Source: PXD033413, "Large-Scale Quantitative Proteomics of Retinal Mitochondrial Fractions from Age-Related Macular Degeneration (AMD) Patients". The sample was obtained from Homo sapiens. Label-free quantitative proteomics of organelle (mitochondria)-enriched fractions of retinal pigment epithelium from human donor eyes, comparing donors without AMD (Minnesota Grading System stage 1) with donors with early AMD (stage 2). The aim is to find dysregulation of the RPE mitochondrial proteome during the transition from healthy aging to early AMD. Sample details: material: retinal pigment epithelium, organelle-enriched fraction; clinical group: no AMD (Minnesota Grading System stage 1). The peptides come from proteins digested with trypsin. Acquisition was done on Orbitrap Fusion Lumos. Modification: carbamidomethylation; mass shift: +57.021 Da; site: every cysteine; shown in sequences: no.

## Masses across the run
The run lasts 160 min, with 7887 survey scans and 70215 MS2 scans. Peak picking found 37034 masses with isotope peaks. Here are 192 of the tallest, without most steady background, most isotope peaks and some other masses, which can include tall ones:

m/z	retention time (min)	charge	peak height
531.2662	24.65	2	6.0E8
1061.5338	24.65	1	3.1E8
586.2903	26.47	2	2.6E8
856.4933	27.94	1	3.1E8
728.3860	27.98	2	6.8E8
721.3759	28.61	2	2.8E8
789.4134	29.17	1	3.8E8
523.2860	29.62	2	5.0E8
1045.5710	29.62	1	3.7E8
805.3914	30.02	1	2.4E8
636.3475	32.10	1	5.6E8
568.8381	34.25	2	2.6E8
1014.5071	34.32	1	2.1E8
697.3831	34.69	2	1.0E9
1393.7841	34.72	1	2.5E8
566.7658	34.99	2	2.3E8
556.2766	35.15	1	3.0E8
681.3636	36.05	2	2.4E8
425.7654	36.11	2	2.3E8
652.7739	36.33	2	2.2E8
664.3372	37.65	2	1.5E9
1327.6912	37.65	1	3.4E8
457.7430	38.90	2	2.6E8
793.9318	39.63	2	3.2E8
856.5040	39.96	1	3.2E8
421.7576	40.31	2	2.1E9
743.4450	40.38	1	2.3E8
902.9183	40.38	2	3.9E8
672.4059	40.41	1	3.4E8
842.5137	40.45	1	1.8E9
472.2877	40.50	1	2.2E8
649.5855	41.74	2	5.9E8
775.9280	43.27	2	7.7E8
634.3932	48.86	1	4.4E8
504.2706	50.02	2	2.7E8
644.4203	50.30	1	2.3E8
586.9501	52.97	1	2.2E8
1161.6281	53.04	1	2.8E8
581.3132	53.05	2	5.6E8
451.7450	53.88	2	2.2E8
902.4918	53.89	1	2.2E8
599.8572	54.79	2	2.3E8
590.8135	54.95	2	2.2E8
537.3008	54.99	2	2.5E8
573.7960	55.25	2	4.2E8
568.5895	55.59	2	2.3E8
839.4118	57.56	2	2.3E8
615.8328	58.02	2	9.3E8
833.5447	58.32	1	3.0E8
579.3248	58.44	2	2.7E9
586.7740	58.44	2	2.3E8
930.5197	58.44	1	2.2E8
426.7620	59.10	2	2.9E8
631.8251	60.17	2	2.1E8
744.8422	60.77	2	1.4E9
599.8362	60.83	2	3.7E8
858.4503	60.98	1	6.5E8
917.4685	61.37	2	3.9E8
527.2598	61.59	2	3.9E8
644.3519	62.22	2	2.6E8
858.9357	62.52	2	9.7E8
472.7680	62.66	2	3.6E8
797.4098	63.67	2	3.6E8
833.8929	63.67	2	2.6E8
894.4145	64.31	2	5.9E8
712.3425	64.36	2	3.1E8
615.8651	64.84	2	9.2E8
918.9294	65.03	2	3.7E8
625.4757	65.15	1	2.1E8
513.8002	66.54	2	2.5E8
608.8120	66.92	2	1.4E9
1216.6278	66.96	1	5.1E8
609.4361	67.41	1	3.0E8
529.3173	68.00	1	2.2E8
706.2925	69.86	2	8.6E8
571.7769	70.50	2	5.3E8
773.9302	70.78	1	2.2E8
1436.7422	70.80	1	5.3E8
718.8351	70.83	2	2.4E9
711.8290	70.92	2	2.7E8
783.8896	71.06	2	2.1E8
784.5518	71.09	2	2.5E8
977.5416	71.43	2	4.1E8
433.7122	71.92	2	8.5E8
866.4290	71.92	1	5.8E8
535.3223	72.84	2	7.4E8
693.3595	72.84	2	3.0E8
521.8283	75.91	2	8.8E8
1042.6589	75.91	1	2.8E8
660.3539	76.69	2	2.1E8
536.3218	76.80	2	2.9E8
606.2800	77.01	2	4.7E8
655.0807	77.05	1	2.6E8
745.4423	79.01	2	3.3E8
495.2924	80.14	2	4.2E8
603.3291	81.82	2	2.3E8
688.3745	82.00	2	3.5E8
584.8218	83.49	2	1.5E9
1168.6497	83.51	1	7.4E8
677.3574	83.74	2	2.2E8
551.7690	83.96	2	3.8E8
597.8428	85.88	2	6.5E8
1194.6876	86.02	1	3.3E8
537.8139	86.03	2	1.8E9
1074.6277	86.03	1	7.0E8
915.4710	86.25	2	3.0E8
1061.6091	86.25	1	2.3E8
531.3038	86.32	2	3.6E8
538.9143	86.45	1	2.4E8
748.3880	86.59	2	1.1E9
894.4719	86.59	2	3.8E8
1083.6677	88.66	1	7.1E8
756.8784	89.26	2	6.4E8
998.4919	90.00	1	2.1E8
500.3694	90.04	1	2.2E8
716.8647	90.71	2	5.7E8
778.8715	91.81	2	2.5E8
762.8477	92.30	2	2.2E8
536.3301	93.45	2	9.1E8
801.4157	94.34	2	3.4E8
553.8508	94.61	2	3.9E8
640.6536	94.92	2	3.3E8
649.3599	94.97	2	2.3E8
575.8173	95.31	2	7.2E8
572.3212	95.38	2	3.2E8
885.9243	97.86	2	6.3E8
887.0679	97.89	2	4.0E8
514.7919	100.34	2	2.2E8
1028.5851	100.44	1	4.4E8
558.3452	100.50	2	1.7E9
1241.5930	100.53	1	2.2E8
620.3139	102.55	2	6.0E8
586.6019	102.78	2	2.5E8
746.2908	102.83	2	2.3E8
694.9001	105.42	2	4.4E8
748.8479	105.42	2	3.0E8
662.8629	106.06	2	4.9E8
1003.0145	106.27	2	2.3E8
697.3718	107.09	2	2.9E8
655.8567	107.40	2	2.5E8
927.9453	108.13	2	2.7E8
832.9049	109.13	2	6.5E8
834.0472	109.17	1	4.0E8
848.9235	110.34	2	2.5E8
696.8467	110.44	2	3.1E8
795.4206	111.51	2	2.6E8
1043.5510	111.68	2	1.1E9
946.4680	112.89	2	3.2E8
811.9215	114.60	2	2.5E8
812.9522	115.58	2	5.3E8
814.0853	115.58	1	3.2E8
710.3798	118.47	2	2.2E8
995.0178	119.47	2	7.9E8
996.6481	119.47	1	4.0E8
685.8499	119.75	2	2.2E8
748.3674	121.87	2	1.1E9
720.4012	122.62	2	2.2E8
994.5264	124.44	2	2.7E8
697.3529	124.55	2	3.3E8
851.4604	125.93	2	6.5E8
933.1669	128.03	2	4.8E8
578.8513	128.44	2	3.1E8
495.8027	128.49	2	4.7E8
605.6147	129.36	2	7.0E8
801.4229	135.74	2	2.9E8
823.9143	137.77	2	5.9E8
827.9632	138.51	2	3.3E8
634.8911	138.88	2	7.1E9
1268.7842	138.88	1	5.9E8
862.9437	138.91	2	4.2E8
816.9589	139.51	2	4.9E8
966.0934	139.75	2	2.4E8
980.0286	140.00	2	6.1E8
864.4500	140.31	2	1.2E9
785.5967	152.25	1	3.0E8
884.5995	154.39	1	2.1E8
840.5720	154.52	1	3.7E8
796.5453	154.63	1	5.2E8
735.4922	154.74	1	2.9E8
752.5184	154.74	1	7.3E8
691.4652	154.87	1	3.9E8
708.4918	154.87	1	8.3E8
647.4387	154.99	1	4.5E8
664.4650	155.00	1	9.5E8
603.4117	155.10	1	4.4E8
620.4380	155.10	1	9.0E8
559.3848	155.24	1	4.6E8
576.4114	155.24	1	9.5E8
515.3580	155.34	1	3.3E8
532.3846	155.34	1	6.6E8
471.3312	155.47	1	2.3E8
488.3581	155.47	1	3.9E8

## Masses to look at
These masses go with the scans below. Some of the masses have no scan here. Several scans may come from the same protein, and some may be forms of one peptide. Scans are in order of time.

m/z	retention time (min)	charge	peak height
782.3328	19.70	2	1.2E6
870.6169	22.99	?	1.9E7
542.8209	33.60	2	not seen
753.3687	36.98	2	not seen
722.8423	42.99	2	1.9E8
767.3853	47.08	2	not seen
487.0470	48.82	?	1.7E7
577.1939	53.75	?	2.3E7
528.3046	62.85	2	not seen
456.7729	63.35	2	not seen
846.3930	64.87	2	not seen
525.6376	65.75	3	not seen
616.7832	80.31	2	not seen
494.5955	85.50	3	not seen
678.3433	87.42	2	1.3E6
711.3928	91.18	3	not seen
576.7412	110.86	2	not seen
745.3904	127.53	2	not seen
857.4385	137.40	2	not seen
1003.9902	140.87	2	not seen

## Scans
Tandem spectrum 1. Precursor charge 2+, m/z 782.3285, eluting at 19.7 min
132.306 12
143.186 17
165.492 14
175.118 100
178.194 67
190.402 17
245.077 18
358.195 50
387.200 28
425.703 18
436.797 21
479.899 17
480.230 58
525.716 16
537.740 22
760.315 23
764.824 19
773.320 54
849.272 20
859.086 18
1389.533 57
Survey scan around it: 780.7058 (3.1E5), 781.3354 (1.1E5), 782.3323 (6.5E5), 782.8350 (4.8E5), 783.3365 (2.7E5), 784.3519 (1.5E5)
First choice: GSSEEDEDARTPDR
Assignment confidence: 0.90
Protein: LEM domain-containing protein 2 (LEMD2, Q8NC56)
Interpreted peaks: 175.118 = y1+, 245.077 = internal-ED, 387.200 = y3+, 480.230 = y8++, 537.740 = y9++, 773.320 = p-H2O++, 849.272 = b8+, 1389.533 = b13+

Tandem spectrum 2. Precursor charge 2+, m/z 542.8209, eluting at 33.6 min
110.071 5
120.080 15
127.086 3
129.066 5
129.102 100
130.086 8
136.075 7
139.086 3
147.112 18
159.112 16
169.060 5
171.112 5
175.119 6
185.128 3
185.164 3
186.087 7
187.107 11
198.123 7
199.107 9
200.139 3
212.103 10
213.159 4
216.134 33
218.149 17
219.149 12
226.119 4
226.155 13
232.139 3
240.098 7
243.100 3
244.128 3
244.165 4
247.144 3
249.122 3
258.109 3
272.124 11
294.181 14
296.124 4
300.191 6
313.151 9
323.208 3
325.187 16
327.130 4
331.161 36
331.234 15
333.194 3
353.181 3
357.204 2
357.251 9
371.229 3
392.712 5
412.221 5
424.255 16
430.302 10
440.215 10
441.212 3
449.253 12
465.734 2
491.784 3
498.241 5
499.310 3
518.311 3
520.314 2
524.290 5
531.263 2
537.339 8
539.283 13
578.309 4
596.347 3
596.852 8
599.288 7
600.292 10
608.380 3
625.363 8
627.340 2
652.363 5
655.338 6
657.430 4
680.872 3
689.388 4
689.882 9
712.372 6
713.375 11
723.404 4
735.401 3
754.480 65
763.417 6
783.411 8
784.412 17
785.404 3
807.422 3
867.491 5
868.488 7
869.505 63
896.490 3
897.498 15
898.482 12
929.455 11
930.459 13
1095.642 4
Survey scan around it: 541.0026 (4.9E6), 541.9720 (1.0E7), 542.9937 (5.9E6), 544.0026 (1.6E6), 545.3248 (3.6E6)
First choice: KSSNLTLPPK
Assignment confidence: 0.85
Next best: another sequence or form (0.15)
Protein: Tripeptidyl-peptidase 2 (TPP2, P29144)
Interpreted peaks: 129.102 = y1-H2O+, 130.086 = y1-NH3+, 147.112 = y1+, 198.123 = b2-H2O+, 199.107 = b2-NH3+, 216.134 = b2+, 226.155 = y2-H2O+, 244.165 = y2+, 323.208 = y3-H2O+, 537.339 = y5-H2O+, 869.505 = y8+

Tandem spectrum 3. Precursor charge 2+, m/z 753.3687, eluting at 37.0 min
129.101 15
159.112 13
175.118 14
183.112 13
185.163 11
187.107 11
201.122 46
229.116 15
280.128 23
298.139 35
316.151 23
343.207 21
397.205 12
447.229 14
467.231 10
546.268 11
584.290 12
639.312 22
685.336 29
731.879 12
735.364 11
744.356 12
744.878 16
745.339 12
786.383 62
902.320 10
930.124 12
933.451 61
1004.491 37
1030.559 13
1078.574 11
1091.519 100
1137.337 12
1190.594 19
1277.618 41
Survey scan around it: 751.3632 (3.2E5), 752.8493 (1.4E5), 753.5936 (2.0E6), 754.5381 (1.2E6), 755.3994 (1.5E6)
First choice: EVSVSAFTTHSQGR
Assignment confidence: 0.99
Protein: Tsukushi (TSKU, Q8WUA8)
Interpreted peaks: 159.112 = internal-VS-CO, 175.118 = y1+, 187.107 = internal-VS, 201.122 = a2+, 229.116 = b2+, 298.139 = b3-H2O+, 316.151 = b3+, 397.205 = b4-H2O+, 447.229 = y4+, 467.231 = y8++, 546.268 = y10++, 584.290 = y5+, 639.312 = y12++, 685.336 = y6+, 744.356 = p-H2O++, 786.383 = y7+, 933.451 = y8+, 1004.491 = y9+, 1091.519 = y10+, 1190.594 = y11+, 1277.618 = y12+

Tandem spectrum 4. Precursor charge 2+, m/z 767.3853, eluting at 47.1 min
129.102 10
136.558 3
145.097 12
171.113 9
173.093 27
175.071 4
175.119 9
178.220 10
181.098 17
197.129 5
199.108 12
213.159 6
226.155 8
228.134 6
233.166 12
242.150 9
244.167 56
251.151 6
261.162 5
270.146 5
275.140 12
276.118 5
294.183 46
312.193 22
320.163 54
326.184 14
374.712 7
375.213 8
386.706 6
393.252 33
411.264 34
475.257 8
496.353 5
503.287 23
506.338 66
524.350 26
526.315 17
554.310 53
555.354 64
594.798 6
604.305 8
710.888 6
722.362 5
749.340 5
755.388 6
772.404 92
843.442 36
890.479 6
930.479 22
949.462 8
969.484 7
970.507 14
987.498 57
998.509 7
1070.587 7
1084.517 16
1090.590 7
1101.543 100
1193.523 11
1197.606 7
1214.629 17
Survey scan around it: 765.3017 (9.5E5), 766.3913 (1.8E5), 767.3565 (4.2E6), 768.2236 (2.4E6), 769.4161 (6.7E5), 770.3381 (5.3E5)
First choice: TAFINGSAPAEVNSR
Assignment confidence: 0.99
Protein: Sodium/potassium/calcium exchanger 5 (SLC24A5, Q71RS6)
Interpreted peaks: 145.097 = a2+, 173.093 = b2+, 175.119 = y1+, 233.166 = internal-FI-CO, 261.162 = internal-FI, 320.163 = b3+, 386.706 = y7++, 772.404 = y7+, 843.442 = y8+, 930.479 = b10+, 969.484 = y10-H2O+, 987.498 = y10+, 1084.517 = y11-NH3+, 1101.543 = y11+, 1197.606 = y12-NH3+, 1214.629 = y12+

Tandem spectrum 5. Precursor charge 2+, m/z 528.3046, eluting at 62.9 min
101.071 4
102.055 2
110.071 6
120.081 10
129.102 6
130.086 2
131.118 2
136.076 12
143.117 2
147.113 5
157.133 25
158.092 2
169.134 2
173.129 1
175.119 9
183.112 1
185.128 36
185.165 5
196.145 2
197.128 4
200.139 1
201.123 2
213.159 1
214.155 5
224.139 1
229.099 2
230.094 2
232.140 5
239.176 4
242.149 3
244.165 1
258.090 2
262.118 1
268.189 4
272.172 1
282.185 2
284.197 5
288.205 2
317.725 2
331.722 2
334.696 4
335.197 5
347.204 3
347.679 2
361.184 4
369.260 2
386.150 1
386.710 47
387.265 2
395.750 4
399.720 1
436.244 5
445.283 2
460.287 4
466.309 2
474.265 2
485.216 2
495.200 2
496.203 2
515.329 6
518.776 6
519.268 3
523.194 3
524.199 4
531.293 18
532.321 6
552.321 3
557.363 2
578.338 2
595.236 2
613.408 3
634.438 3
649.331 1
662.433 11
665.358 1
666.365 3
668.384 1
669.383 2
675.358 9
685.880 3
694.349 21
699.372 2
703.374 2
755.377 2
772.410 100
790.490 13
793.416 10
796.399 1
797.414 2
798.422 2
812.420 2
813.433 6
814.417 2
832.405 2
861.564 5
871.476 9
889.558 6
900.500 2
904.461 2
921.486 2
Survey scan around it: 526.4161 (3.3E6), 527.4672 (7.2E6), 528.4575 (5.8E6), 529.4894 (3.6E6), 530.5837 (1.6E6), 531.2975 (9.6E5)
First choice: ALVPCQVLR
Assignment confidence: 0.99
Protein: Androgen-induced gene 1 protein (AIG1, Q9NVV5)
Interpreted peaks: 101.071 = Imm-Q, 157.133 = a2+, 158.092 = y1-NH3+, 169.134 = internal-VP-CO, 175.119 = y1+, 185.128 = b2+, 185.165 = internal-LV-CO, 197.128 = internal-VP, 213.159 = internal-LV, 230.094 = internal-PC-CO, 258.090 = internal-PC, 284.197 = b3+, 288.205 = y2+, 369.260 = y3-H2O+, 386.150 = internal-PCQ, 386.710 = y6++, 436.244 = y7++, 485.216 = internal-VPCQ, 515.329 = y4+, 675.358 = y5+, 772.410 = y6+, 871.476 = y7+

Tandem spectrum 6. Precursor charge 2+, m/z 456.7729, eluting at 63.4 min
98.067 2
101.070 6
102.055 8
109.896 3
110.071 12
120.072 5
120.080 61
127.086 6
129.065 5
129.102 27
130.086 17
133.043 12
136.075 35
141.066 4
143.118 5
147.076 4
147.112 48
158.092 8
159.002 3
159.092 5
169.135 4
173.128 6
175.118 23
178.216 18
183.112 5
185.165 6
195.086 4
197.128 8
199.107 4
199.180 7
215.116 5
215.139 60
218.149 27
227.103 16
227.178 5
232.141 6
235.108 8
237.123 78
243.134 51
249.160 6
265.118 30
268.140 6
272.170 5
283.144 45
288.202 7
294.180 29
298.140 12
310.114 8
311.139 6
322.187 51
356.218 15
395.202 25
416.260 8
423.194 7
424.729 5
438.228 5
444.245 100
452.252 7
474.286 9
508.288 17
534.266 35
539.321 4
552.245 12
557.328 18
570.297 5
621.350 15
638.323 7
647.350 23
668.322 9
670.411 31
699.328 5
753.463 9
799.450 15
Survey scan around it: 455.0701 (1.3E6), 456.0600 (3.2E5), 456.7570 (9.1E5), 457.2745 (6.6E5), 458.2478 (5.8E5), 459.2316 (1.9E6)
First choice: LELIPEAK
Assignment confidence: 0.99
Protein: Volume-regulated anion channel subunit LRRC8D (LRRC8D, Q7L1W4)
Interpreted peaks: 102.055 = Imm-E, 129.102 = y1-H2O+, 130.086 = y1-NH3+, 147.112 = y1+, 215.139 = a2+, 218.149 = y2+, 243.134 = b2+, 298.140 = internal-PEA, 356.218 = b3+, 444.245 = y4+, 539.321 = y5-H2O+, 557.328 = y5+, 670.411 = y6+, 799.450 = y7+

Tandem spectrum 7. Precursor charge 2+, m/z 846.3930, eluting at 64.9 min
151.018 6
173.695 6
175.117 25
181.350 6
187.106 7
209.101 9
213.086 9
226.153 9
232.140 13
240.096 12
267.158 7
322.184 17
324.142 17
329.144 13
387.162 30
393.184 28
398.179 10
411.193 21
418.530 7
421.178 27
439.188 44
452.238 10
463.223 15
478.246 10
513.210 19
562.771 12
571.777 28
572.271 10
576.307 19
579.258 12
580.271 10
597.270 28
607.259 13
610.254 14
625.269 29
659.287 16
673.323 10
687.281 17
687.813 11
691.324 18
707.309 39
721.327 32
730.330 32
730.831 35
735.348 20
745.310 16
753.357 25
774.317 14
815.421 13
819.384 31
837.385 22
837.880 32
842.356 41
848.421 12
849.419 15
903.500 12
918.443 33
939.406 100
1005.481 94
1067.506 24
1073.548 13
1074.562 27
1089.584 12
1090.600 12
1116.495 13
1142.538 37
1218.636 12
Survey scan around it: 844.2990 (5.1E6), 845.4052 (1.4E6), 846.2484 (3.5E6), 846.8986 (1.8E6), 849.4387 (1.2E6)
First choice: (-17.03)-QQFYHSVQDLSGGSR
Assignment confidence: 0.99
Protein: Serine/threonine-protein kinase A-Raf (ARAF, P10398)
Interpreted peaks: 175.117 = y1+, 240.096 = b2+, 387.162 = b3+, 463.223 = y5+, 562.771 = y11-H2O++, 571.777 = y11++, 576.307 = y6+, 659.287 = a5+, 673.323 = y7-H2O+, 687.281 = b5+, 691.324 = y7+, 707.309 = b13-NH3++, 774.317 = b6+, 819.384 = y8+, 837.385 = p-H2O++, 837.880 = p-NH3++, 918.443 = y9+, 1005.481 = y10+, 1142.538 = y11+

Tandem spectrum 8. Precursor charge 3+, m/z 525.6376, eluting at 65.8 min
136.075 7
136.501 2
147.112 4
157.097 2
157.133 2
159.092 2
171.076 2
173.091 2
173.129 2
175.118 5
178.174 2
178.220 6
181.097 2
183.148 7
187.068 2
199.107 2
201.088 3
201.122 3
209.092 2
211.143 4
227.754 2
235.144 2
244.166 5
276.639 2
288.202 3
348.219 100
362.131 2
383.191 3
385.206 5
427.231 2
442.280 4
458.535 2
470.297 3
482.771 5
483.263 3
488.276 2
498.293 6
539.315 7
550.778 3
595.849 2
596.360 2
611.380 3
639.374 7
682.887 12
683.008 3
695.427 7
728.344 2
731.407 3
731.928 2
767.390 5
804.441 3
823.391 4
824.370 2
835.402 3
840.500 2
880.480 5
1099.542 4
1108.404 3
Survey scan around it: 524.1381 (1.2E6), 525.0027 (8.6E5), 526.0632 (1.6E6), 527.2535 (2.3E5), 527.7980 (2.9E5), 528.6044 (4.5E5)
First choice: LPSSLLGPDPRPGLR
Assignment confidence: 0.99
Protein: LEM domain-containing protein 2 (LEMD2, Q8NC56)
Interpreted peaks: 173.129 = internal-SL-CO, 175.118 = y1+, 183.148 = a2+, 201.122 = internal-SL, 211.143 = b2+, 288.202 = y2+, 348.219 = y6++, 383.191 = internal-LGPD, 385.206 = b4+, 442.280 = y4+, 470.297 = a5+, 482.771 = y9++, 498.293 = b5+, 539.315 = y10++, 595.849 = y11++, 611.380 = b6+, 639.374 = y12++, 682.887 = y13++, 695.427 = y6+, 731.407 = y14++, 880.480 = b9+

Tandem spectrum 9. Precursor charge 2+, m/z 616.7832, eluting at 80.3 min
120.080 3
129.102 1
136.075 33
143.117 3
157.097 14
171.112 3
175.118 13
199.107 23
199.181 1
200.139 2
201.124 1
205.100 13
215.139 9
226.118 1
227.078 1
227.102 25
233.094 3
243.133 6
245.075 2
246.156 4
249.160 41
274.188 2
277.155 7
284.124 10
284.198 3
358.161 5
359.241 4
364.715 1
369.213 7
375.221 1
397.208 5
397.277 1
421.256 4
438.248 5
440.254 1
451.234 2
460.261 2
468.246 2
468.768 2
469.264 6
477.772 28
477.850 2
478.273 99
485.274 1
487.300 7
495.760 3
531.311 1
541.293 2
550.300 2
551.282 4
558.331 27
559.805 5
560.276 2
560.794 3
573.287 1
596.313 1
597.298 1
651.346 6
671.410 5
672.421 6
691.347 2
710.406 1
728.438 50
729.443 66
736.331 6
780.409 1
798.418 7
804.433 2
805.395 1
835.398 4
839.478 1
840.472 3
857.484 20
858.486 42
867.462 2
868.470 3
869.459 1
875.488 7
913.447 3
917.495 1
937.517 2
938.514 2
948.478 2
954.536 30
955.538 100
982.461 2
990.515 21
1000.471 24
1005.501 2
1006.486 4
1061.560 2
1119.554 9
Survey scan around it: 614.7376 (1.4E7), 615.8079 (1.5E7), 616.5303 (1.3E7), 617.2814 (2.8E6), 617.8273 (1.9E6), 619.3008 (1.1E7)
First choice: TMSDFTVFER
Assignment confidence: 0.90
Protein: GATOR2 complex protein MIOS (MIOS, Q9NXC5)
Interpreted peaks: 120.080 = Imm-F, 175.118 = y1+, 205.100 = a2+, 233.094 = b2+, 451.234 = y3+, 550.300 = y4+, 651.346 = y5+, 780.409 = y6-H2O+, 798.418 = y6+, 913.447 = y7+, 982.461 = y8-H2O+, 1000.471 = y8+
Likely also present: LYPEGLAQLAR, charge 2, m/z 615.84; its peaks: 246.156 = y2+, 277.155 = b2+, 359.241 = y3+, 487.300 = y4+, 560.276 = b5+, 728.438 = y7+, 857.484 = y8+, 954.536 = y9+

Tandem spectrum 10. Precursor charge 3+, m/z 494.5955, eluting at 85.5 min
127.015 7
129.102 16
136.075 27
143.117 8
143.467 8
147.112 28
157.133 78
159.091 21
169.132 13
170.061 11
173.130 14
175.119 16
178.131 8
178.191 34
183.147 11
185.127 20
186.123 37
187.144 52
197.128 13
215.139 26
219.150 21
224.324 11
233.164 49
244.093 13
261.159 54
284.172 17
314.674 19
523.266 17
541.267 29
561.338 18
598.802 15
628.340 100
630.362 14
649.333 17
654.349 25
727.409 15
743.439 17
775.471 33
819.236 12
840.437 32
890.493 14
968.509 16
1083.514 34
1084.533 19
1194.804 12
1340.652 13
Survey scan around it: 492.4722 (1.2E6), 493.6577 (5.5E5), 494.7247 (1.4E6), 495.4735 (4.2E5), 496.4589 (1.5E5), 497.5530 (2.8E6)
First choice: ALTLDQWLEQHK
Assignment confidence: 0.99
Protein: NmrA-like family domain-containing protein 1 (NMRAL1, Q9HBL8)
Interpreted peaks: 129.102 = y1-H2O+, 147.112 = y1+, 157.133 = a2+, 159.091 = Imm-W, 185.127 = b2+, 284.172 = y2+, 523.266 = y4-H2O+, 541.267 = y4+, 598.802 = y9++, 649.333 = y10++, 654.349 = y5+, 840.437 = y6+, 968.509 = y7+, 1083.514 = y8+

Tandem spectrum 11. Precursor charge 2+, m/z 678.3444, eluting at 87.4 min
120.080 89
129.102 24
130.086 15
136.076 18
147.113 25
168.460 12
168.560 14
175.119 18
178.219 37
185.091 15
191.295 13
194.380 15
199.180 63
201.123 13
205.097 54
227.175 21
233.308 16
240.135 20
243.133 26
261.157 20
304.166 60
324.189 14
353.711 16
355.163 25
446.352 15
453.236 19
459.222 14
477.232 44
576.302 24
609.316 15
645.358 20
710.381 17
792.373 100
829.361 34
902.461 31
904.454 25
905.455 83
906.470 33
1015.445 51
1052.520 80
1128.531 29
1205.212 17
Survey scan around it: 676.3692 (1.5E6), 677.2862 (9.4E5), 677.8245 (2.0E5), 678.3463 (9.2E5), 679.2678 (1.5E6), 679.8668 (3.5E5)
First choice: FGVFLSEVSENK
Assignment confidence: 0.99
Protein: Volume-regulated anion channel subunit LRRC8D (LRRC8D, Q7L1W4)
Interpreted peaks: 120.080 = Imm-F, 129.102 = y1-H2O+, 130.086 = y1-NH3+, 147.113 = y1+, 201.123 = internal-LS, 205.097 = b2+, 261.157 = y2+, 304.166 = b3+, 453.236 = y8++, 459.222 = y4-H2O+, 477.232 = y4+, 576.302 = y5+, 792.373 = y7+, 905.455 = y8+, 1052.520 = y9+

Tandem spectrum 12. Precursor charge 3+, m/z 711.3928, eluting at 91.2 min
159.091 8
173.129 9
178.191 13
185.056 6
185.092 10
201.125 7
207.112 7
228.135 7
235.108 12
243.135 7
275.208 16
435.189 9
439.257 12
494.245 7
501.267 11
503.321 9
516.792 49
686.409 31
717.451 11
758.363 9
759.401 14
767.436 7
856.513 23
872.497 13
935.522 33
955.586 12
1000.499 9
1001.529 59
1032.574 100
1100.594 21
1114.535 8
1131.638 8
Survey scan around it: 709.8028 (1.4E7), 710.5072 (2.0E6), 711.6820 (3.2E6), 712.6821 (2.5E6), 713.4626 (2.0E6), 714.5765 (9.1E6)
First choice: FSAEKPVIEVPSMTILDKK
Assignment confidence: 0.99
Protein: Volume-regulated anion channel subunit LRRC8D (LRRC8D, Q7L1W4)
Interpreted peaks: 185.092 = internal-PS, 207.112 = a2+, 235.108 = b2+, 243.135 = internal-IE, 275.208 = y2+, 435.189 = b4+, 439.257 = internal-PVIE, 501.267 = b9++, 503.321 = y4+, 516.792 = y9++, 717.451 = y6+, 759.401 = b7+, 872.497 = b8+, 935.522 = y8+, 1001.529 = b9+, 1032.574 = y9+, 1100.594 = b10+, 1131.638 = y10+

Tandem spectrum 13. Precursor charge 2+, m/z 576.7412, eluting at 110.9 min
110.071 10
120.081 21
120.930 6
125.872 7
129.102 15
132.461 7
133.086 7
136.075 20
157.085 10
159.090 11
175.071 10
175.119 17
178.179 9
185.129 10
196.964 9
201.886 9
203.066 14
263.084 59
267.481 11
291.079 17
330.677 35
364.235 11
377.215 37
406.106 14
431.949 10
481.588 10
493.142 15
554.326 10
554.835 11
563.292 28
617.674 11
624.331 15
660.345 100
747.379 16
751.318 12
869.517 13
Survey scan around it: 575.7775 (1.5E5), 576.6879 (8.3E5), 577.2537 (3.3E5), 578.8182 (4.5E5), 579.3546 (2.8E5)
First choice: (-17.03)-QM(+15.99)M(+15.99)SATAQNR
Assignment confidence: 0.90
Protein: Sorting nexin-8 (SNX8, Q9Y5X2)
Interpreted peaks: 175.119 = y1+, 330.677 = y6++, 406.106 = b3+, 493.142 = b4+, 660.345 = y6+, 747.379 = y7+

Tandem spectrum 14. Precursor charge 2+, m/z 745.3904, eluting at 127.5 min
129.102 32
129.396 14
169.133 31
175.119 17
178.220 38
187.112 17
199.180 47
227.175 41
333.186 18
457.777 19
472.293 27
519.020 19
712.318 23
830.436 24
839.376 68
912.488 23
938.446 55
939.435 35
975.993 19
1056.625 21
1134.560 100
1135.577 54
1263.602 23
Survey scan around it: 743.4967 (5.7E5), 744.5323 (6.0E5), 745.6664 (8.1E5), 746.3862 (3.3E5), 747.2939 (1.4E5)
First choice: LLEPVVSMSDMLR
Assignment confidence: 0.90
Protein: Vacuolar protein sorting-associated protein 4B (VPS4B, O75351)
Interpreted peaks: 175.119 = y1+, 199.180 = a2+, 227.175 = b2+, 839.376 = y7+, 938.446 = y8+, 1134.560 = y10+, 1263.602 = y11+

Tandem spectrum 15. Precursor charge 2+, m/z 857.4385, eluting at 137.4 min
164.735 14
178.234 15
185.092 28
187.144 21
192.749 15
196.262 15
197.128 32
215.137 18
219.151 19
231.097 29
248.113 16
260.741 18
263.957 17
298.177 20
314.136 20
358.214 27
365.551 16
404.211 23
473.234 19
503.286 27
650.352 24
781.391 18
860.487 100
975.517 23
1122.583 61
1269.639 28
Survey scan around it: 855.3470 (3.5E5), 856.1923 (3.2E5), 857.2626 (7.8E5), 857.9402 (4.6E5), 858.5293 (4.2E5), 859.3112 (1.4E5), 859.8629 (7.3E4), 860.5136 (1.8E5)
First choice: ITTEFFDPLFVEQK
Assignment confidence: 0.99
Protein: Claudin-10 (CLDN10, P78369)
Interpreted peaks: 187.144 = a2+, 197.128 = b2-H2O+, 215.137 = b2+, 231.097 = internal-TE, 298.177 = b3-H2O+, 358.214 = internal-PLF, 404.211 = y3+, 503.286 = y4+, 650.352 = y5+, 860.487 = y7+, 975.517 = y8+, 1122.583 = y9+, 1269.639 = y10+

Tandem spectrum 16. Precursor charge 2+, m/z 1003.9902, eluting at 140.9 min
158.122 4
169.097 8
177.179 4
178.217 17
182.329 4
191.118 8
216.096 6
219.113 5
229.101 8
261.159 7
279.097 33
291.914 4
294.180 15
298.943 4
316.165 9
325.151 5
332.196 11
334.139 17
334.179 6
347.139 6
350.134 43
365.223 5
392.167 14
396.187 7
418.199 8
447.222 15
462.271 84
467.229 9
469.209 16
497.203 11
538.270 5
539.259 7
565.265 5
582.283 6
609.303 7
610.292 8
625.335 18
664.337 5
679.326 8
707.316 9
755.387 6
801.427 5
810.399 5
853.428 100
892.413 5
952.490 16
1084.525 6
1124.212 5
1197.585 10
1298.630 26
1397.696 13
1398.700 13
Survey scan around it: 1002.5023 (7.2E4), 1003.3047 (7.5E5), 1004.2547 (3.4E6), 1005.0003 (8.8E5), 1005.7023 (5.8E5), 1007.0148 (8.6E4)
First choice: YDAFLVTNMVPMYPAFK
Assignment confidence: 0.99
Protein: Autotaxin (ENPP2, Q13822)
Interpreted peaks: 169.097 = internal-PA, 191.118 = internal-AF-CO, 216.096 = internal-TN, 219.113 = internal-AF, 229.101 = internal-PM, 261.159 = internal-FL, 279.097 = b2+, 294.180 = y2+, 316.165 = internal-PAF, 332.196 = internal-AFL, 334.139 = internal-DAF, 347.139 = internal-TNM, 350.134 = b3+, 365.223 = y3+, 447.222 = internal-DAFL, 462.271 = y4+, 469.209 = a4+, 497.203 = b4+, 610.292 = b5+, 625.335 = y5+, 810.399 = b7+, 853.428 = y7+, 952.490 = y8+, 1197.585 = y10+, 1298.630 = y11+, 1397.696 = y12+, 1398.700 = y12+ 13C

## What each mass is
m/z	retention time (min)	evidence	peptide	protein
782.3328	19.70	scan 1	GSSEEDEDARTPDR	LEMD2
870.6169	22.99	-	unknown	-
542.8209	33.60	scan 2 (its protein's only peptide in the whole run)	KSSNLTLPPK	TPP2 (rests on one peptide)
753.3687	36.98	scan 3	EVSVSAFTTHSQGR	TSKU
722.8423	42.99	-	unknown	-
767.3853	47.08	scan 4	TAFINGSAPAEVNSR	SLC24A5
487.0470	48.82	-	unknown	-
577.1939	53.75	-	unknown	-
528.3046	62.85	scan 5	ALVPCQVLR	AIG1
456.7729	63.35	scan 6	LELIPEAK	LRRC8D
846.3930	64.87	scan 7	(-17.03)-QQFYHSVQDLSGGSR	ARAF
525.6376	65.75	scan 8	LPSSLLGPDPRPGLR	LEMD2
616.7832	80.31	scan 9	TMSDFTVFER	MIOS
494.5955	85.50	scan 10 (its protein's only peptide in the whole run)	ALTLDQWLEQHK	NMRAL1 (rests on one peptide)
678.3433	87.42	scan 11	FGVFLSEVSENK	LRRC8D
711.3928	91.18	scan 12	FSAEKPVIEVPSMTILDKK	LRRC8D
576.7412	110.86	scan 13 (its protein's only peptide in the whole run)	(-17.03)-QM(+15.99)M(+15.99)SATAQNR	SNX8 (rests on one peptide)
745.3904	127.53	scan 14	LLEPVVSMSDMLR	VPS4B
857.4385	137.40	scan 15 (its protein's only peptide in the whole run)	ITTEFFDPLFVEQK	CLDN10 (rests on one peptide)
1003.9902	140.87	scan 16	YDAFLVTNMVPMYPAFK	ENPP2

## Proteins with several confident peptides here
- Scans 1 and 8: 2 peptides of LEM domain-containing protein 2 (LEMD2, Q8NC56). These scans cover residues 137-150 and 172-186 of its 503 residues.
- Scans 6, 11 and 12: 3 peptides of Volume-regulated anion channel subunit LRRC8D (LRRC8D, Q7L1W4). These scans cover residues 261-279, 434-445 and 497-504 of its 858 residues.